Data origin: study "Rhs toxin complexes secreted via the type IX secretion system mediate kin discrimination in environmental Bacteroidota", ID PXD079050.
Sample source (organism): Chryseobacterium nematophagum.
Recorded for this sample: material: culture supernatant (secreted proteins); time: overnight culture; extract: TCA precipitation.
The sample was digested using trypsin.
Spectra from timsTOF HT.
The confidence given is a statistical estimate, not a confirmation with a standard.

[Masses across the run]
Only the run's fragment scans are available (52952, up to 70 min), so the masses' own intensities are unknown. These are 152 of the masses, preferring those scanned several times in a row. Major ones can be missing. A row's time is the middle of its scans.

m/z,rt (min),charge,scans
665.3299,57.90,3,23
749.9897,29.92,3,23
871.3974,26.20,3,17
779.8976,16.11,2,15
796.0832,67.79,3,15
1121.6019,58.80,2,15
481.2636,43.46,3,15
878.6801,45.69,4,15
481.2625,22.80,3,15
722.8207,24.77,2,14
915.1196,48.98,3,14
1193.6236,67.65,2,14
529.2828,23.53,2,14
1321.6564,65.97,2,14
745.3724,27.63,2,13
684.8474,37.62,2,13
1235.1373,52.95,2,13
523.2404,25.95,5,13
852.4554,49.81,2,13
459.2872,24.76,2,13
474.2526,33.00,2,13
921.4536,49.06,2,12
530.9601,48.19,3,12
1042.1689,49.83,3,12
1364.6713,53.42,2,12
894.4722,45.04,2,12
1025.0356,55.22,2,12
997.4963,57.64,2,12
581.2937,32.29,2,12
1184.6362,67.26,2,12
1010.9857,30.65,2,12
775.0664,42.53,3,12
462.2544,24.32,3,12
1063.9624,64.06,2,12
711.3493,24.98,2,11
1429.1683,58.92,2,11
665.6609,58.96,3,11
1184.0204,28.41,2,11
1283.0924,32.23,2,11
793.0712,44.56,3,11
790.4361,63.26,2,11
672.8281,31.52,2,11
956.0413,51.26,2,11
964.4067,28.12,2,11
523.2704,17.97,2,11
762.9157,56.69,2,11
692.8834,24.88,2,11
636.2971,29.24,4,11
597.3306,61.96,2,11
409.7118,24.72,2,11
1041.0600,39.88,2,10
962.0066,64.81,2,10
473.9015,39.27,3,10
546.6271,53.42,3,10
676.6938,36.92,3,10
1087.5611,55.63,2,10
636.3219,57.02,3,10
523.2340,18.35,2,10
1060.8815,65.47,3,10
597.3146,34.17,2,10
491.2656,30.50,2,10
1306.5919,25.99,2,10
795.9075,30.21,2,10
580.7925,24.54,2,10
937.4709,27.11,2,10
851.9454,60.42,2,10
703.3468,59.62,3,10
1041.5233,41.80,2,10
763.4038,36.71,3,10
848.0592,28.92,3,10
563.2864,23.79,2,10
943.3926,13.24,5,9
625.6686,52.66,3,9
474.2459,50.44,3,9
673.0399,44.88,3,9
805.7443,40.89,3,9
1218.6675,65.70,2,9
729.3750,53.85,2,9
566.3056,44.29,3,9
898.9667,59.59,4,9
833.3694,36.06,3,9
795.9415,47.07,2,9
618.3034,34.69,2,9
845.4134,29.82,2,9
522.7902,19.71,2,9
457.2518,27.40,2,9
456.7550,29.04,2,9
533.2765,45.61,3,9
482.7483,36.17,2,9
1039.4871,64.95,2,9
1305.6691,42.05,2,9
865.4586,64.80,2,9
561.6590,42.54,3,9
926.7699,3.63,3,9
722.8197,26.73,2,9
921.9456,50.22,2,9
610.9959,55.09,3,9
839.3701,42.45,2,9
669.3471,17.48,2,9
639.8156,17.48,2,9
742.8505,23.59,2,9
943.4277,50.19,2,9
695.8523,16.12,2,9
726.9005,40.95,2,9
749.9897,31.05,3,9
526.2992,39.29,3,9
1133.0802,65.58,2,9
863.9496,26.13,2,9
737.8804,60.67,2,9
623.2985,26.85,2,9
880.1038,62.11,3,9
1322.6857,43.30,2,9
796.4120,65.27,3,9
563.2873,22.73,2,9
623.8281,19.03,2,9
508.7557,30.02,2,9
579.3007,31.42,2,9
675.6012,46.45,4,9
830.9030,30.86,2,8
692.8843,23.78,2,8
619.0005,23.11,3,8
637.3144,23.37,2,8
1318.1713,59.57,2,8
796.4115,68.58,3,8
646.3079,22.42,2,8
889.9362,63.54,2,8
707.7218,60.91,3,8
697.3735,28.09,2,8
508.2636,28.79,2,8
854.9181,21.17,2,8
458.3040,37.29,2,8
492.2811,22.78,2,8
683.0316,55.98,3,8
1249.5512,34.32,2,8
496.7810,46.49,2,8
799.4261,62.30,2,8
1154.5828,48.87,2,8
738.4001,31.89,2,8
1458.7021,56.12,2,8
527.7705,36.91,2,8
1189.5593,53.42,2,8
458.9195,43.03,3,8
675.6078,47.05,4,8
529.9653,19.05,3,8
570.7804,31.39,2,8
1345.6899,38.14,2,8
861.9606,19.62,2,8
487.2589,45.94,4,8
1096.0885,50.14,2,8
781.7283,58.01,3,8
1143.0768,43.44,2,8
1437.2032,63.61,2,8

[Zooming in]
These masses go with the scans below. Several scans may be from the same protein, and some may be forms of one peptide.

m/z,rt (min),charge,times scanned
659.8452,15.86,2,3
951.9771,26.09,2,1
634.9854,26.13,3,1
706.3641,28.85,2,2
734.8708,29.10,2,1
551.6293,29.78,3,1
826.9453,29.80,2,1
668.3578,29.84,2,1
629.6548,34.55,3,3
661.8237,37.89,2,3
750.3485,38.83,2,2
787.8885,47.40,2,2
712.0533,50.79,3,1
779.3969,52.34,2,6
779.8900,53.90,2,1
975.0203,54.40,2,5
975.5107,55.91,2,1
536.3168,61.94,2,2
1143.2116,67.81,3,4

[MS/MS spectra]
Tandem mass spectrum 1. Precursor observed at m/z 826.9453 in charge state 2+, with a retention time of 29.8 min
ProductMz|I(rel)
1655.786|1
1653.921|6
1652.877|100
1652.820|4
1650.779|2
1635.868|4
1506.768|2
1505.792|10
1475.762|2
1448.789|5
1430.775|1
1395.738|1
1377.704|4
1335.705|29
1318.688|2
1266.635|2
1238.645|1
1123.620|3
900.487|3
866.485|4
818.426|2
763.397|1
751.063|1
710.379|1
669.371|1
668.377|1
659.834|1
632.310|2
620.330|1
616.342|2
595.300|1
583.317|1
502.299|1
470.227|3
Candidate sequences:
1. FGLPDEKIHNNIQK	almost certain, 99%
Marked peaks: 470.227 = int(PDEK) | 502.299 = y4 | 616.342 = y5 | 659.834 = y11-17(2+) | 818.426 = precursor-17(2+) | 866.485 = y7 | 900.487 = b8 | 1123.620 = y9 | 1238.645 = y10 | 1318.688 = y11-17 | 1335.705 = y11 | 1430.775 = y12-18 | 1448.789 = y12 | 1505.792 = y13 | 1506.768 = b13 | 1652.877 = precursor

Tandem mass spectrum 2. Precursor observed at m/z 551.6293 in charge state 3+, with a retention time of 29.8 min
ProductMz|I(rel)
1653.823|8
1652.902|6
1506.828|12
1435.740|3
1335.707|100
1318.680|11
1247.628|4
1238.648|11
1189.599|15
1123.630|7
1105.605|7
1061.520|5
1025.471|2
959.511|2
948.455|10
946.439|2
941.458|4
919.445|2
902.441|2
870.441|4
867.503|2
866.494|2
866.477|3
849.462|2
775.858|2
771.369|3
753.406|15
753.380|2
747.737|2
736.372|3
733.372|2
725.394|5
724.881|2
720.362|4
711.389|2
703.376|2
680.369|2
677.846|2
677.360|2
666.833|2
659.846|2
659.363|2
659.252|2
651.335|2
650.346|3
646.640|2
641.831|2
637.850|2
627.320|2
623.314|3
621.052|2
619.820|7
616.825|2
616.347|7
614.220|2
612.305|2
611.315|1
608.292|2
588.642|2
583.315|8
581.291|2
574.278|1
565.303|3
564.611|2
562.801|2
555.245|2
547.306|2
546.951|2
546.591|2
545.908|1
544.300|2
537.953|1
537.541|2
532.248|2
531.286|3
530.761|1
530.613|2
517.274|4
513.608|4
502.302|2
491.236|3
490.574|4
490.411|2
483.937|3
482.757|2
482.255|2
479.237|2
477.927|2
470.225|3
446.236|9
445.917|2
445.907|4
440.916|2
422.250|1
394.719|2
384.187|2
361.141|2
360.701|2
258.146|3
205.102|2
The same neutral mass as scan 1, in a different charge state and at about the same time. Recurring here: scan 1's y4, y5, y7, y9, y10 and y11.
Candidate sequences:
1. FGLPDEKIHNNIQK	almost certain, 99%
Marked peaks: 205.102 = b2 | 258.146 = y2-17 | 445.907 = y11(3+) | 470.225 = int(PDEK) | 479.237 = int(IHNN) | 502.302 = y4 | 583.315 = int(PDEKI) | 611.315 = y10-17(2+) | 616.347 = y5 | 619.820 = y10(2+) | 659.363 = y11-18(2+) | 659.846 = y11-17(2+) | 736.372 = y6-17 | 753.406 = y6 | 849.462 = y7-17 | 866.477 = y7 | 1105.605 = y9-18 | 1123.630 = y9 | 1238.648 = y10 | 1247.628 = b11-18 | 1318.680 = y11-17 | 1335.707 = y11

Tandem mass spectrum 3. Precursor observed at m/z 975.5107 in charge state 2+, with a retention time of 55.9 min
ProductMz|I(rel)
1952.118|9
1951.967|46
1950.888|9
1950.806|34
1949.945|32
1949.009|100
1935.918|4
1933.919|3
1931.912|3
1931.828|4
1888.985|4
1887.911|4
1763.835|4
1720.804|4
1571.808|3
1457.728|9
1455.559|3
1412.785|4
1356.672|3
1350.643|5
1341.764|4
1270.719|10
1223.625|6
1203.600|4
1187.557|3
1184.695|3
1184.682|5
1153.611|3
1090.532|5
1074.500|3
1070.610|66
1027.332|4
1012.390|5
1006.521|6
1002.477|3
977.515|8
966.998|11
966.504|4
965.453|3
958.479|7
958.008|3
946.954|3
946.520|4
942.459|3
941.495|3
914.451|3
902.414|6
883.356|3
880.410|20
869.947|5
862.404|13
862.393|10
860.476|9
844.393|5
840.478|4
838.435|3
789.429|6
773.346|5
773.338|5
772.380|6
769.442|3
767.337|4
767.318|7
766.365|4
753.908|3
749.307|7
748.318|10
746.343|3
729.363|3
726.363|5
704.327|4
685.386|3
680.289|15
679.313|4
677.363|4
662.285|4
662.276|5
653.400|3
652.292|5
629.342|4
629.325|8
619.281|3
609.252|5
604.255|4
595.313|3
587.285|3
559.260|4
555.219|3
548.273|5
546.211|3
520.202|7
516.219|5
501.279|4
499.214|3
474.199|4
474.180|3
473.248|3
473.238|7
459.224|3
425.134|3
Candidate sequences:
1. YGN(deam)TTAASIPIALSEAIEK	highly likely, 85%
Marked peaks: 520.202 = b5-18 | 609.252 = b6 | 652.292 = a7 | 662.276 = b7-18 | 680.289 = b7 | 749.307 = b8-18 | 767.318 = b8 | 789.429 = y7 | 860.476 = y8 | 862.393 = b9-18 | 880.410 = b9 | 966.504 = precursor-18(2+) | 966.998 = precursor-17(2+) | 1070.610 = y10 | 1090.532 = b11 | 1270.719 = y12 | 1341.764 = y13 | 1412.785 = y14

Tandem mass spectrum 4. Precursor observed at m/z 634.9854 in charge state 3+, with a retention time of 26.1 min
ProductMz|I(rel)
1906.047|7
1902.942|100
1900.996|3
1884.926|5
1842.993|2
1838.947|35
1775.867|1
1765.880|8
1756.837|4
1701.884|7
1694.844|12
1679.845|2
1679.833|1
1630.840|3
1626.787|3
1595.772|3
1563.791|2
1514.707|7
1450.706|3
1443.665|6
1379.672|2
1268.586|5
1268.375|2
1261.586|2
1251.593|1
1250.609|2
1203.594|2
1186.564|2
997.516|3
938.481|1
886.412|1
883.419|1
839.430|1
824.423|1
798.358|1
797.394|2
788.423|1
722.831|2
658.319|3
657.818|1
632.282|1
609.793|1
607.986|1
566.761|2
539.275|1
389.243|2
Candidate sequences:
1. HAVTRFPETM(ox)QEALEK	almost certain, 99%
Marked peaks: 389.243 = y3 | 657.818 = b11(2+) | 938.481 = b8 | 1186.564 = b10 | 1379.672 = b12-64 | 1443.665 = b12 | 1450.706 = b13-64 | 1514.707 = b13 | 1563.791 = b14-64 | 1595.772 = y13 | 1630.840 = y14-64 | 1694.844 = y14 | 1701.884 = y15-64 | 1756.837 = b15 | 1765.880 = y15 | 1902.942 = precursor

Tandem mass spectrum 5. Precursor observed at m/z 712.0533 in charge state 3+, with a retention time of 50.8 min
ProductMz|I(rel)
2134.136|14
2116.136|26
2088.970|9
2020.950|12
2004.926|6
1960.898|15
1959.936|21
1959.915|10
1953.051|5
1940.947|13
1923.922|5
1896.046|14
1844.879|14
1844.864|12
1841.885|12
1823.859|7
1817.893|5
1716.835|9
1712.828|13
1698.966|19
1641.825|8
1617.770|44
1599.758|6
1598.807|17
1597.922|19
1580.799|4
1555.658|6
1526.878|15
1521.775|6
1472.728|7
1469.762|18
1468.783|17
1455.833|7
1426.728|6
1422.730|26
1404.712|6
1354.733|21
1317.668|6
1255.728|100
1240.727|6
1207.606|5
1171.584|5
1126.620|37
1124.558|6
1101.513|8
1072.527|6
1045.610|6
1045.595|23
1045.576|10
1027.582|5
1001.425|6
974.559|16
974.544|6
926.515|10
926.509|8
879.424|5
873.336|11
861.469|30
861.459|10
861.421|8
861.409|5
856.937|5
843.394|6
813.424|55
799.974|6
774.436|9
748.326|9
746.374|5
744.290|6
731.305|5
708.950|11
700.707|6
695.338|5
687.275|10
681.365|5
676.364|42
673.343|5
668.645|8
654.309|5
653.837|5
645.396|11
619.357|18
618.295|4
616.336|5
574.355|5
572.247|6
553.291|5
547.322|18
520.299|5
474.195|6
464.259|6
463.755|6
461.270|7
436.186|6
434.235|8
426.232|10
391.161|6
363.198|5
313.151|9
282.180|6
Candidate sequences:
1. YGNTTAASIPIALSEAIEKGK	almost certain, 99%
Marked peaks: 282.180 = int(PIA) | 436.186 = b4 | 461.270 = y4 | 574.355 = y5 | 619.357 = y12-18(2+) | 645.396 = y6 | 748.326 = b8-18 | 774.436 = y7 | 861.409 = b9-18 | 861.469 = y8 | 879.424 = b9 | 974.559 = y9 | 1027.582 = y10-18 | 1045.595 = y10 | 1072.527 = b11-17 | 1255.728 = y12 | 1455.833 = y14 | 1472.728 = b15-17 | 1526.878 = y15 | 1597.922 = y16 | 1698.966 = y17 | 1896.046 = y19-18 | 1953.051 = y20-18 | 2134.136 = precursor

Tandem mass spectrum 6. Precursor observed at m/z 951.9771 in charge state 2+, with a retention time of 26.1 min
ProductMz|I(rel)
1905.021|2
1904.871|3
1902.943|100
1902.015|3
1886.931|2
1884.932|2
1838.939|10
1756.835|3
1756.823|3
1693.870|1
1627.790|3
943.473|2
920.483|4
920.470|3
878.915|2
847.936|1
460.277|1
Candidate sequences:
1. HAVTRFPETM(ox)QEALEK	highly likely, 90%
Marked peaks: 460.277 = y4 | 878.915 = b15(2+) | 920.470 = b8-18 | 1627.790 = b14 | 1756.835 = b15 | 1902.943 = precursor

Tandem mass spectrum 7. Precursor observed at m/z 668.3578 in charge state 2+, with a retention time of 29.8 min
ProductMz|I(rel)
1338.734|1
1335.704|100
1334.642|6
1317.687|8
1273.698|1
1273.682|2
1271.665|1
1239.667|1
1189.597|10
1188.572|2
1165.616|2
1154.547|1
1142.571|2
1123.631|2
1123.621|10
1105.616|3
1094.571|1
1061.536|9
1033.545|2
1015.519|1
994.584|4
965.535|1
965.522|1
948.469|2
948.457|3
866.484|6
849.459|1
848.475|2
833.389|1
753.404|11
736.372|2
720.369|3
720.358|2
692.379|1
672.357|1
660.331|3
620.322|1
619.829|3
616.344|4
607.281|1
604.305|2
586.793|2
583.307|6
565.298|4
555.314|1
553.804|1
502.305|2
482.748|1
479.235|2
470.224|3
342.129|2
Relative to scan 2, this peptide measures about 317.17 Da lighter. The peaks in common include that scan's y4, y5, y6, y7, y9 and y10(2+).
Candidate sequences:
1. PDEKIHNNIQK	almost certain, 99%
Marked peaks: 342.129 = b3 | 470.224 = b4 | 479.235 = int(IHNN) | 502.305 = y4 | 553.804 = y9-17(2+) | 555.314 = a5 | 565.298 = b5-18 | 583.307 = b5 | 586.793 = b10-17(2+) | 616.344 = y5 | 619.829 = y10(2+) | 692.379 = a6 | 720.369 = b6 | 736.372 = y6-17 | 753.404 = y6 | 849.459 = y7-17 | 866.484 = y7 | 948.457 = b8 | 994.584 = y8 | 1033.545 = a9 | 1061.536 = b9 | 1105.616 = y9-18 | 1123.621 = y9 | 1189.597 = b10 | 1335.704 = precursor

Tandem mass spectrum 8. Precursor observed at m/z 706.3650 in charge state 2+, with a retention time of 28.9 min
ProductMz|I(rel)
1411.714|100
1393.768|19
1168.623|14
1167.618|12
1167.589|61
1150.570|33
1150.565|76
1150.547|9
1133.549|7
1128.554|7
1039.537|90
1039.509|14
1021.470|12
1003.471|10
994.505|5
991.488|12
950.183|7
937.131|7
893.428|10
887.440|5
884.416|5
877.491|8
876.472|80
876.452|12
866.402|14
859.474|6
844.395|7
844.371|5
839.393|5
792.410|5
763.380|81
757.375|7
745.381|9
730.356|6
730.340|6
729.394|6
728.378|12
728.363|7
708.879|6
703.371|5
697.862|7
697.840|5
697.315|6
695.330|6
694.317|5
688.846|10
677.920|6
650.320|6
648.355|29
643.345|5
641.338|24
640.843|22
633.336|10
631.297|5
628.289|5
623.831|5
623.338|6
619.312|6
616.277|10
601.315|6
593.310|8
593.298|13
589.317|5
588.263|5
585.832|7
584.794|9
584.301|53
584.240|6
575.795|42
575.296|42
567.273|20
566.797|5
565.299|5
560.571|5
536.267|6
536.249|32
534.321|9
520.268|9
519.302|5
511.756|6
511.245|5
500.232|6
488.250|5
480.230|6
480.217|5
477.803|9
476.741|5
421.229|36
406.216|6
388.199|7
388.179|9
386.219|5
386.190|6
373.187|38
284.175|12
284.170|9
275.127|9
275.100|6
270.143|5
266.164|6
Candidate sequences:
1. MIQYLDNIHHK	almost certain, 99%
Marked peaks: 275.127 = int(HH) | 284.170 = y2 | 373.187 = b3 | 421.229 = y3 | 480.217 = int(DNIH) | 511.756 = y8-17(2+) | 520.268 = y8(2+) | 534.321 = y4 | 536.249 = b4 | 575.296 = y9-18(2+) | 575.795 = y9-17(2+) | 584.301 = y9(2+) | 640.843 = y10(2+) | 648.355 = y5 | 697.840 = precursor-17(2+) | 745.381 = y6-18 | 763.380 = y6 | 876.472 = y7 | 991.488 = b8 | 1039.537 = y8 | 1128.554 = b9 | 1150.565 = y9-17 | 1167.589 = y9 | 1411.714 = precursor

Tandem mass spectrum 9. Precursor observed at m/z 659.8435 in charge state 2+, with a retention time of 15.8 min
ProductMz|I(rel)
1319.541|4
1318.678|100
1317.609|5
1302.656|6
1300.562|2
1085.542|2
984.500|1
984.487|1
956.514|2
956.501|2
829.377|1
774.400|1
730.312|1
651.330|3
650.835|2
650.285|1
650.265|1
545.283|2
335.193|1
Candidate sequences:
1. MRKEPENVTSK	highly likely, 90%
Marked peaks: 335.193 = y3 | 545.283 = b4 | 650.835 = precursor-18(2+) | 651.330 = precursor-17(2+) | 774.400 = y7 | 956.501 = a8 | 984.487 = b8 | 1085.542 = b9 | 1318.678 = precursor

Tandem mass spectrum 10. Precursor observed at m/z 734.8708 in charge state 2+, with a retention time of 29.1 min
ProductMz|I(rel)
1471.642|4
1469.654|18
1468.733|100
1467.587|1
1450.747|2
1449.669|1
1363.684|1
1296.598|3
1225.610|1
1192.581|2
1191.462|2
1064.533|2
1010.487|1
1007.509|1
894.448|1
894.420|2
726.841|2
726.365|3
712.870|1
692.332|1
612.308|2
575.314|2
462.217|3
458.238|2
Candidate sequences:
1. SRVDSFTTIGEEK	highly likely, 90%
Marked peaks: 458.238 = b4 | 462.217 = y4 | 575.314 = y5 | 692.332 = b6 | 726.365 = precursor-17(2+) | 894.420 = b8 | 1007.509 = b9 | 1064.533 = b10 | 1225.610 = y11 | 1363.684 = y12-18

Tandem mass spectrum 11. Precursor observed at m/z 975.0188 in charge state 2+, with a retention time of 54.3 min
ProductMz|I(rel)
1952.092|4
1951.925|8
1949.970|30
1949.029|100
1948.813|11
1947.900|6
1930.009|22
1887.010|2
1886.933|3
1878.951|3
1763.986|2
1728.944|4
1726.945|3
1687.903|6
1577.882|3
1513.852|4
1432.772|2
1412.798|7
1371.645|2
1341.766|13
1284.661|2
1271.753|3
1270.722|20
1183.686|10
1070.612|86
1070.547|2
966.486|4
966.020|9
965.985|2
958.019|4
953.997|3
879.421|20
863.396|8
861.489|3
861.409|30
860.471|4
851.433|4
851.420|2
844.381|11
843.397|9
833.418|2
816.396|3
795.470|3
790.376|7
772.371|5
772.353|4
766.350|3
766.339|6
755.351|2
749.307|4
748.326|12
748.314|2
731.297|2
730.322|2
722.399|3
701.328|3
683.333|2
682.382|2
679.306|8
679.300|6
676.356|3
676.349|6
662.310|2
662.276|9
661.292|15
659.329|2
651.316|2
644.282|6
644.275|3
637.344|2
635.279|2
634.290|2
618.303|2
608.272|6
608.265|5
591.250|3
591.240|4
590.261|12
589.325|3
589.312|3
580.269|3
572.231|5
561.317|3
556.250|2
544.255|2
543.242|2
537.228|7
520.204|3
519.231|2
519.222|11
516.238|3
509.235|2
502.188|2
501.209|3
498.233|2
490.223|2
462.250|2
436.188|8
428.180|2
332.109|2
Compared with scan 3, this peptide measures about 0.98 Da lighter. Recurring here: scan 3's y8, y10, y12, y13 and y14. Moved by the same mass: scan 3's b6 to 608.265, b7 to 679.306, b8 to 766.339, b9 to 879.421.
Candidate sequences:
1. YGNTTAASIPIALSEAIEK	almost certain, 99%
Marked peaks: 436.188 = b4 | 509.235 = a5 | 519.222 = b5-18 | 520.204 = b5-17 | 537.228 = b5 | 589.325 = y5 | 590.261 = b6-18 | 591.240 = b6-17 | 608.265 = b6 | 659.329 = y6-17 | 661.292 = b7-18 | 662.276 = b7-17 | 676.349 = y6 | 679.306 = b7 | 748.326 = b8-18 | 749.307 = b8-17 | 766.339 = b8 | 860.471 = y8 | 861.409 = b9-18 | 879.421 = b9 | 966.020 = precursor-18(2+) | 966.486 = precursor-17(2+) | 1070.612 = y10 | 1183.686 = y11 | 1270.722 = y12 | 1341.766 = y13 | 1412.798 = y14 | 1513.852 = y15 | 1728.944 = y17 | 1949.029 = precursor

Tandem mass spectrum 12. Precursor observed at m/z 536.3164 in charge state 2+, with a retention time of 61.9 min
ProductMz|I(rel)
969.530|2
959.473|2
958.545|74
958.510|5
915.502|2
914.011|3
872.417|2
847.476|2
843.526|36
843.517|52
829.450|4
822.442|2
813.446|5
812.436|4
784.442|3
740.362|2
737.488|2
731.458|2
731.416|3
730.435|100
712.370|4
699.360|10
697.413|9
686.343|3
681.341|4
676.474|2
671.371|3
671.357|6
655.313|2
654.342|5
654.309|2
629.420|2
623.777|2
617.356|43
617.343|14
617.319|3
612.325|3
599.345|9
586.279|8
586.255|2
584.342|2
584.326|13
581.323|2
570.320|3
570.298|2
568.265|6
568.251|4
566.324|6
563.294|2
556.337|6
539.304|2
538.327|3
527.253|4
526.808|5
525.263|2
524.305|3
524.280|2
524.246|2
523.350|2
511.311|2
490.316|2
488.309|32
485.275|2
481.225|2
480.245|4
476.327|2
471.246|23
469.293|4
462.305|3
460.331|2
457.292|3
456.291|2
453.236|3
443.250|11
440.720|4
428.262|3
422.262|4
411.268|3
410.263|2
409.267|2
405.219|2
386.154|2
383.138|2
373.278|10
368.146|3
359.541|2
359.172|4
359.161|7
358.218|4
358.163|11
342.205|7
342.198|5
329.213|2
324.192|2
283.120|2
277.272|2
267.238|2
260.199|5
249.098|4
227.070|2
Candidate sequences:
1. LDLLEDLLK	almost certain, 99%
Marked peaks: 260.199 = y2 | 324.192 = b3-18 | 342.205 = b3 | 358.163 = int(LED) | 373.278 = y3 | 422.262 = y7(2+) | 471.246 = int(DLLE) | 488.309 = y4 | 556.337 = a5 | 566.324 = b5-18 | 584.326 = b5 | 599.345 = y5-18 | 617.356 = y5 | 671.357 = a6 | 681.341 = b6-18 | 699.360 = b6 | 730.435 = y6 | 784.442 = a7 | 812.436 = b7 | 843.517 = y7 | 958.545 = y8

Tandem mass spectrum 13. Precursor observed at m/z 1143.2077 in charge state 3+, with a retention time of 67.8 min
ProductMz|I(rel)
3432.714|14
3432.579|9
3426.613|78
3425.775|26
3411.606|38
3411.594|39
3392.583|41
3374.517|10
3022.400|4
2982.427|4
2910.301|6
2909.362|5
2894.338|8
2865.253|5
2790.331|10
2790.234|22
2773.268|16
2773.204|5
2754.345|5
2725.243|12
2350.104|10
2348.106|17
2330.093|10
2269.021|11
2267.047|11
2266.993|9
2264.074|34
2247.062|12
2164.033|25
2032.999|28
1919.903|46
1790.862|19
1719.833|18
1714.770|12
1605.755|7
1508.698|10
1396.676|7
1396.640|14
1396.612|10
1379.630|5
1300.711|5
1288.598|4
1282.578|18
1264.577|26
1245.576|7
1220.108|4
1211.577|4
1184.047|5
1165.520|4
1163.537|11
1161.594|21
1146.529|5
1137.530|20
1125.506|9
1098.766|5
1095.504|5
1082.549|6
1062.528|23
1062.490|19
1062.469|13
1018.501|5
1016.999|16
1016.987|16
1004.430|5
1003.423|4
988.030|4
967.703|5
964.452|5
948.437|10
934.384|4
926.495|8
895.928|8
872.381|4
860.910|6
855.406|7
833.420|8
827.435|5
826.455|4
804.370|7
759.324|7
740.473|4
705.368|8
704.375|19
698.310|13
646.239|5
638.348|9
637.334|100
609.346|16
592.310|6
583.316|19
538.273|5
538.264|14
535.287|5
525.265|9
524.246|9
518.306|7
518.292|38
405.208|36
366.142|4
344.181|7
Candidate sequences:
1. GIGFYVPDNVVTNDDLAELMTTNDEWITER	almost certain, 99%
Marked peaks: 344.181 = y5-17(2+) | 405.208 = y3 | 518.292 = y4 | 525.265 = int(PDNVV) | 538.264 = b5 | 637.334 = b6 | 698.310 = y11(2+) | 704.375 = y5 | 833.420 = y6 | 948.437 = y7 | 1062.490 = y8 | 1062.528 = b10 | 1125.506 = y19-17(2+) | 1137.530 = precursor-17(3+) | 1161.594 = b11 | 1163.537 = y9 | 1264.577 = y10 | 1508.698 = y12 | 1719.833 = b16 | 1790.862 = b17 | 1919.903 = b18 | 2032.999 = b19 | 2164.033 = b20 | 2247.062 = b21-18 | 2266.993 = y19 | 2348.106 = b22-18 | 2773.268 = y24-18 | 2910.301 = b26

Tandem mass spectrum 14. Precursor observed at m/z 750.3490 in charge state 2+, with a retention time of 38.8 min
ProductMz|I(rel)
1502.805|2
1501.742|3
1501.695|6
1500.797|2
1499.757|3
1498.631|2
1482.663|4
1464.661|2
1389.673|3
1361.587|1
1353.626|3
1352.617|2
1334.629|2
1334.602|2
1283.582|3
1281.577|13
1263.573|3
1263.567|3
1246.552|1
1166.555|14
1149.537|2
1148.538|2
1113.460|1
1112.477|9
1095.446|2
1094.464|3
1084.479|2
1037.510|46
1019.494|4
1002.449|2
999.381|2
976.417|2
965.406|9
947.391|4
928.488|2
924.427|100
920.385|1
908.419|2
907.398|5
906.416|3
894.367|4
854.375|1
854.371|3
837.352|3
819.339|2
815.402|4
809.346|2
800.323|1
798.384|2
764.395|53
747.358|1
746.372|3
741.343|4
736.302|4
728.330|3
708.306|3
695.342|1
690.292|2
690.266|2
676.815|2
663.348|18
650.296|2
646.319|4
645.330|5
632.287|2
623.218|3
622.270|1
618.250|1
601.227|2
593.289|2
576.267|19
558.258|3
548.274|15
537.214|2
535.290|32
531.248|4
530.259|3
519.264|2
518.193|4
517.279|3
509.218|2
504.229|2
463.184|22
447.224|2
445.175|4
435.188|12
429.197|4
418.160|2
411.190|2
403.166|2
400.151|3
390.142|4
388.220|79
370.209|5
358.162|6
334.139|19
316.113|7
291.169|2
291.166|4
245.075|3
Candidate sequences:
1. FADELC(cam)TQFPGSK	almost certain, 99%
Marked peaks: 291.166 = y3 | 316.113 = int(ADE) | 334.139 = b3 | 358.162 = int(DEL) | 370.209 = y4-18 | 388.220 = y4 | 390.142 = int(C(cam)TQ) | 403.166 = int(ELC(cam)) | 429.197 = int(ADEL) | 435.188 = a4 | 445.175 = b4-18 | 463.184 = b4 | 517.279 = y5-18 | 518.193 = int(DELC(cam)) | 519.264 = y9(2+) | 535.290 = y5 | 537.214 = int(C(cam)TQF) | 548.274 = a5 | 558.258 = b5-18 | 576.267 = b5 | 632.287 = y11-18(2+) | 645.330 = y6-18 | 646.319 = y6-17 | 663.348 = y6 | 676.815 = y12(2+) | 708.306 = a6 | 736.302 = b6 | 741.343 = precursor-18(2+) | 764.395 = y7 | 819.339 = b7-18 | 837.352 = b7 | 906.416 = y8-18 | 907.398 = y8-17 | 924.427 = y8 | 947.391 = b8-18 | 965.406 = b8 | 1019.494 = y9-18 | 1037.510 = y9 | 1084.479 = a9 | 1094.464 = b9-18 | 1095.446 = b9-17 | 1112.477 = b9 | 1148.538 = y10-18 | 1149.537 = y10-17 | 1166.555 = y10 | 1263.567 = y11-18 | 1281.577 = y11 | 1334.602 = y12-18 | 1352.617 = y12 | 1353.626 = y12 iso1

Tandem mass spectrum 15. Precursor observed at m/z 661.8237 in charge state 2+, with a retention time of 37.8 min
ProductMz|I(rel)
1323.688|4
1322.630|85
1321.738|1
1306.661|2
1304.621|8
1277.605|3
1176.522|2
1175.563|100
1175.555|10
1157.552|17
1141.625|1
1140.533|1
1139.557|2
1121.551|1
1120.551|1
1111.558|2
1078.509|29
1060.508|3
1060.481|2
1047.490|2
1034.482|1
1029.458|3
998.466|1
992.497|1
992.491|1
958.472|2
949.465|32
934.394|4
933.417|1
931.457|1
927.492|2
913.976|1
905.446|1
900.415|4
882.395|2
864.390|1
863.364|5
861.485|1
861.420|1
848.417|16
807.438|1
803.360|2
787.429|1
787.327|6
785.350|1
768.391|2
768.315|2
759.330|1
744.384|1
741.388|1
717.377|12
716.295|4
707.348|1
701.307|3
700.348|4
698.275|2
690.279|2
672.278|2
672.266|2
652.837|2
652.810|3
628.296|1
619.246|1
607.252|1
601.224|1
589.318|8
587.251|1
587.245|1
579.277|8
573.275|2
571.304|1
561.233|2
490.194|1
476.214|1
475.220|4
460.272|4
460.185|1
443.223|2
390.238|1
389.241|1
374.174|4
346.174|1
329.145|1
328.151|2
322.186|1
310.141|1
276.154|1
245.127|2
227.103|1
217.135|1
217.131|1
Compared with scan 4, this peptide measures about 580.30 Da lighter. Recurring here: scan 4's y3. Moved by the same mass: that scan's b12 to 863.364 (b7 here), b13 to 934.394 (b8 here), b15 to 1176.522 (b10 here).
Candidate sequences:
1. FPETMQEALEK	almost certain, 99%
Marked peaks: 217.135 = a2 | 227.103 = int(PE) | 245.127 = b2 | 276.154 = y2 | 310.141 = int(PET-18) | 328.151 = int(PET) | 329.145 = int(QEA) | 346.174 = a3 | 374.174 = b3 | 389.241 = y3 | 460.185 = int(MQEA) | 460.272 = y4 | 475.220 = b4 | 490.194 = int(ETMQ) | 571.304 = y5-18 | 579.277 = y10-18(2+) | 587.251 = int(PETMQ) | 589.318 = y5 | 652.810 = precursor-18(2+) | 700.348 = y6-17 | 716.295 = b6-18 | 717.377 = y6 | 848.417 = y7 | 863.364 = b7 | 931.457 = y8-18 | 934.394 = b8 | 949.465 = y8 | 1029.458 = b9-18 | 1047.490 = b9 | 1060.508 = y9-18 | 1078.509 = y9 | 1157.552 = y10-18 | 1175.563 = y10 | 1176.522 = b10 | 1322.630 = precursor

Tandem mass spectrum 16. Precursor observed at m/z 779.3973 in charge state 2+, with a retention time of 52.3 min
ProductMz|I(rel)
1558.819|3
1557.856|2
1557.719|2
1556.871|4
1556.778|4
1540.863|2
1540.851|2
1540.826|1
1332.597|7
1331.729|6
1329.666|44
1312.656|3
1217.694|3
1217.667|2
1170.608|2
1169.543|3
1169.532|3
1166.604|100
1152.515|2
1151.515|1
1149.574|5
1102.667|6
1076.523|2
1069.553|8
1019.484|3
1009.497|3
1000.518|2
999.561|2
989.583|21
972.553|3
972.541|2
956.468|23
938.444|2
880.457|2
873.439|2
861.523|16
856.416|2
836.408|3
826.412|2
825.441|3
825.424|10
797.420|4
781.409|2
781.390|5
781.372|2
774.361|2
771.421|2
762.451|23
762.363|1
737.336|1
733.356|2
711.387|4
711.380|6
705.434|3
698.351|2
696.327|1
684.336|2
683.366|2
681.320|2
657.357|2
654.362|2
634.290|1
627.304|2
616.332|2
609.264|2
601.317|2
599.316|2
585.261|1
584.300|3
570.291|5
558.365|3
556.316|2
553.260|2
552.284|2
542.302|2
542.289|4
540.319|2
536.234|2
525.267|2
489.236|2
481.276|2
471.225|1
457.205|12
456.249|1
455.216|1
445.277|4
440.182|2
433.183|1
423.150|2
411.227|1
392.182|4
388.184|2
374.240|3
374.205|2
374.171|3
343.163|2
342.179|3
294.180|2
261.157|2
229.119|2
Candidate sequences:
1. EVYPIMNGNFVFK	almost certain, 99%
Marked peaks: 229.119 = b2 | 294.180 = y2 | 374.171 = b3-18 | 374.205 = int(YPI) | 392.182 = b3 | 433.183 = int(NGNF) | 471.225 = b4-18 | 489.236 = b4 | 540.319 = y4 | 654.362 = y5 | 711.380 = y6 | 733.356 = b6 | 825.424 = y7 | 956.468 = y8 | 1069.553 = y9 | 1149.574 = y10-17 | 1166.604 = y10 | 1329.666 = y11
Looks chimeric with: NLNDIQVGFIALNK (2+, m/z 779.93): 261.157 = y2 | 342.179 = b3 | 374.240 = y3 | 445.277 = y4 | 457.205 = b4 | 558.365 = y5 | 570.291 = b5 | 698.351 = b6 | 705.434 = y6 | 762.451 = y7 | 797.420 = b7 | 861.523 = y8 | 989.583 = y9 | 1102.667 = y10 | 1217.694 = y11 | 1331.729 = y12

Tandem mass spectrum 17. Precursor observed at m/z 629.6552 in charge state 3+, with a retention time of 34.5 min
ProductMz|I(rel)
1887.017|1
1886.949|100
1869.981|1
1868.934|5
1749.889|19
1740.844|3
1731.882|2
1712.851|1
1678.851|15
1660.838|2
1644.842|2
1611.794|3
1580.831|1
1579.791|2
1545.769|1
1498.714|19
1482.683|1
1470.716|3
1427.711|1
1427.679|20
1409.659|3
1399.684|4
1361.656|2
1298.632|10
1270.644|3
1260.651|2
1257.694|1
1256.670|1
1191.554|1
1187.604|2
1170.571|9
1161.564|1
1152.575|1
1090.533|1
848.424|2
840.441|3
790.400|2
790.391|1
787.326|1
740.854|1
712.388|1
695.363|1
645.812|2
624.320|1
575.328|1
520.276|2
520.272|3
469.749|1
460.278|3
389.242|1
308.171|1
Against scan 4, the neutral mass is about 15.99 Da lighter. The peaks in common include that scan's y3. Moved by the same mass: that scan's b10 to 1170.571, b12 to 1427.679, b13 to 1498.714, b15 to 1740.844, y13 to 1579.791.
Candidate sequences:
1. HAVTRFPETMQEALEK	almost certain, 99%
Marked peaks: 308.171 = b3 | 389.242 = y3 | 460.278 = y4 | 469.749 = b8(2+) | 520.272 = b9(2+) | 695.363 = b6-17 | 712.388 = b6 | 740.854 = b13-18(2+) | 790.391 = y13(2+) | 848.424 = y7 | 1152.575 = b10-18 | 1170.571 = b10 | 1270.644 = a11 | 1298.632 = b11 | 1399.684 = a12 | 1409.659 = b12-18 | 1427.679 = b12 | 1470.716 = a13 | 1498.714 = b13 | 1579.791 = y13 | 1611.794 = b14 | 1660.838 = y14-18 | 1678.851 = y14 | 1712.851 = a15 | 1731.882 = y15-18 | 1740.844 = b15 | 1749.889 = y15 | 1886.949 = precursor

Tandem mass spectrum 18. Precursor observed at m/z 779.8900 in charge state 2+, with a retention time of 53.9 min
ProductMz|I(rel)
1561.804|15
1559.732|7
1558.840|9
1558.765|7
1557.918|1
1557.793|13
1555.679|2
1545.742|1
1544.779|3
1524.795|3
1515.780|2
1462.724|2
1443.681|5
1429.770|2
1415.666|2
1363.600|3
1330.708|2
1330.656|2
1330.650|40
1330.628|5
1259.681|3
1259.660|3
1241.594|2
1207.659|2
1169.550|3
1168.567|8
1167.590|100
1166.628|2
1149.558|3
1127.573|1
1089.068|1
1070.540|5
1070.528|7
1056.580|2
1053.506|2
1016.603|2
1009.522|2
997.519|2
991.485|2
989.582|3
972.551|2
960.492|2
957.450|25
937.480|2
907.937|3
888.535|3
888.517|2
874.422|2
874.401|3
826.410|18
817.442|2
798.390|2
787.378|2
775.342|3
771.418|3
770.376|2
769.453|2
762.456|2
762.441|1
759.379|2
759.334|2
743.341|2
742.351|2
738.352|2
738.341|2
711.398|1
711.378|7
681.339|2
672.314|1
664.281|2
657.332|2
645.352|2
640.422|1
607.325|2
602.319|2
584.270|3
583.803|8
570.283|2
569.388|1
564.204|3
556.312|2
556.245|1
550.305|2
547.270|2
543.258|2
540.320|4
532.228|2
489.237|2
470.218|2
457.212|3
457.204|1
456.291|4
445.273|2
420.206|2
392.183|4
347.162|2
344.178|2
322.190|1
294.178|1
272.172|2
Against scan 16, the neutral mass is about 0.99 Da heavier. The peaks in common include scan 16's b3, b4, y2, y4 and y6. Moved by the same mass: scan 16's y7 to 826.410, y8 to 957.450, y9 to 1070.540, y10 to 1167.590, y11 to 1330.650.
Candidate sequences:
1. EVYPIMN(deam)GNFVFK	almost certain, 99%
Marked peaks: 294.178 = y2 | 392.183 = b3 | 457.212 = int(PIMN(deam)) | 489.237 = b4 | 540.320 = y4 | 602.319 = b5 | 711.378 = y6 | 826.410 = y7 | 957.450 = y8 | 1053.506 = y9-17 | 1070.540 = y9 | 1167.590 = y10 | 1330.650 = y11 | 1558.765 = precursor

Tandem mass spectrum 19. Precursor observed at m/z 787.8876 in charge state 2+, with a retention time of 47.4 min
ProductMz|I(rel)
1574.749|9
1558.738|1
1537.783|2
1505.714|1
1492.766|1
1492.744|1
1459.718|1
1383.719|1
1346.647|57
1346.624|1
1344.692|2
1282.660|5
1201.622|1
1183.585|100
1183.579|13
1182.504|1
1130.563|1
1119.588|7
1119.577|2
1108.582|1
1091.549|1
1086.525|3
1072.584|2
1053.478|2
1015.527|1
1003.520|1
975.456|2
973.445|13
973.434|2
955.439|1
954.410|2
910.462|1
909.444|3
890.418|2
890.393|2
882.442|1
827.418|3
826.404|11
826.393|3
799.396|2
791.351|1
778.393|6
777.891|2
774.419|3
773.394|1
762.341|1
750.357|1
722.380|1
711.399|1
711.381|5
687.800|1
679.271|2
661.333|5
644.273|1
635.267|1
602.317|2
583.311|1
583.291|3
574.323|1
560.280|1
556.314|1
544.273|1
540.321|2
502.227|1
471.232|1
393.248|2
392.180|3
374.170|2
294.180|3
Relative to scan 18, the neutral mass is about 16.00 Da heavier. The peaks in common include scan 18's b3, b5, y2, y4, y6 and y7. Shifted by that mass: scan 18's y8 to 973.445, y9 to 1086.525, y10 to 1183.579, y11 to 1346.647.
Candidate sequences:
1. EVYPIM(ox)N(deam)GNFVFK	almost certain, 99%
Marked peaks: 294.180 = y2 | 374.170 = b3-18 | 392.180 = b3 | 393.248 = y3 | 540.321 = y4 | 574.323 = a5 | 602.317 = b5 | 644.273 = int(PIM(ox)N(deam)GN) | 711.381 = y6 | 826.404 = y7 | 909.444 = y8-64 | 973.445 = y8 | 1086.525 = y9 | 1119.577 = y10-64 | 1182.504 = b10 | 1183.579 = y10 | 1346.647 = y11 | 1574.749 = precursor

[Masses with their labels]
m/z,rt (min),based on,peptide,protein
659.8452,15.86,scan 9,MRKEPENVTSK,fabH
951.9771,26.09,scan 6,HAVTRFPETM(ox)QEALEK,fabH
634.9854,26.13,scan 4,HAVTRFPETM(ox)QEALEK,fabH
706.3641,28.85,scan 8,MIQYLDNIHHK,3-deoxy-8-phosphooctulonate synthase (A0A3M7THV5)
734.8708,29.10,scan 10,SRVDSFTTIGEEK,3-deoxy-8-phosphooctulonate synthase (A0A3M7THV5)
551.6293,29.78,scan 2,FGLPDEKIHNNIQK,fabH
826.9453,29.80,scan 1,FGLPDEKIHNNIQK,fabH
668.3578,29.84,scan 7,PDEKIHNNIQK,fabH
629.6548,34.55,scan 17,HAVTRFPETMQEALEK,fabH
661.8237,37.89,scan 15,FPETMQEALEK,fabH
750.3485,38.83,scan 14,FADELC(cam)TQFPGSK,fabH
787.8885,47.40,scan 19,EVYPIM(ox)N(deam)GNFVFK,fabH
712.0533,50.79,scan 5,YGNTTAASIPIALSEAIEKGK,fabH
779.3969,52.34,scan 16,EVYPIMNGNFVFK,fabH
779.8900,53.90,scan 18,EVYPIMN(deam)GNFVFK,fabH
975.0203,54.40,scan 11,YGNTTAASIPIALSEAIEK,fabH
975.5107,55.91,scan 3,YGN(deam)TTAASIPIALSEAIEK,fabH
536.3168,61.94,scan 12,LDLLEDLLK,3-deoxy-8-phosphooctulonate synthase (A0A3M7THV5)
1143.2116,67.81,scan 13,GIGFYVPDNVVTNDDLAELMTTNDEWITER,fabH

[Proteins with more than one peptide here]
- Scans 1, 2, 3, 4, 5, 6, 7, 9, 11, 13, 14, 15, 16, 17, 18 and 19: 10 peptides of Beta-ketoacyl-[acyl-carrier-protein] synthase III (fabH, A0A3M7L9Y4). These scans cover residues 8-37, 195-207, 214-253 and 281-315 of its 340 residues.
- Scans 8, 10 and 12: 3 peptides of 3-deoxy-8-phosphooctulonate synthase (D1631_11305, A0A3M7THV5). These scans cover residues 1-11, 61-73 and 251-259 of its 269 residues.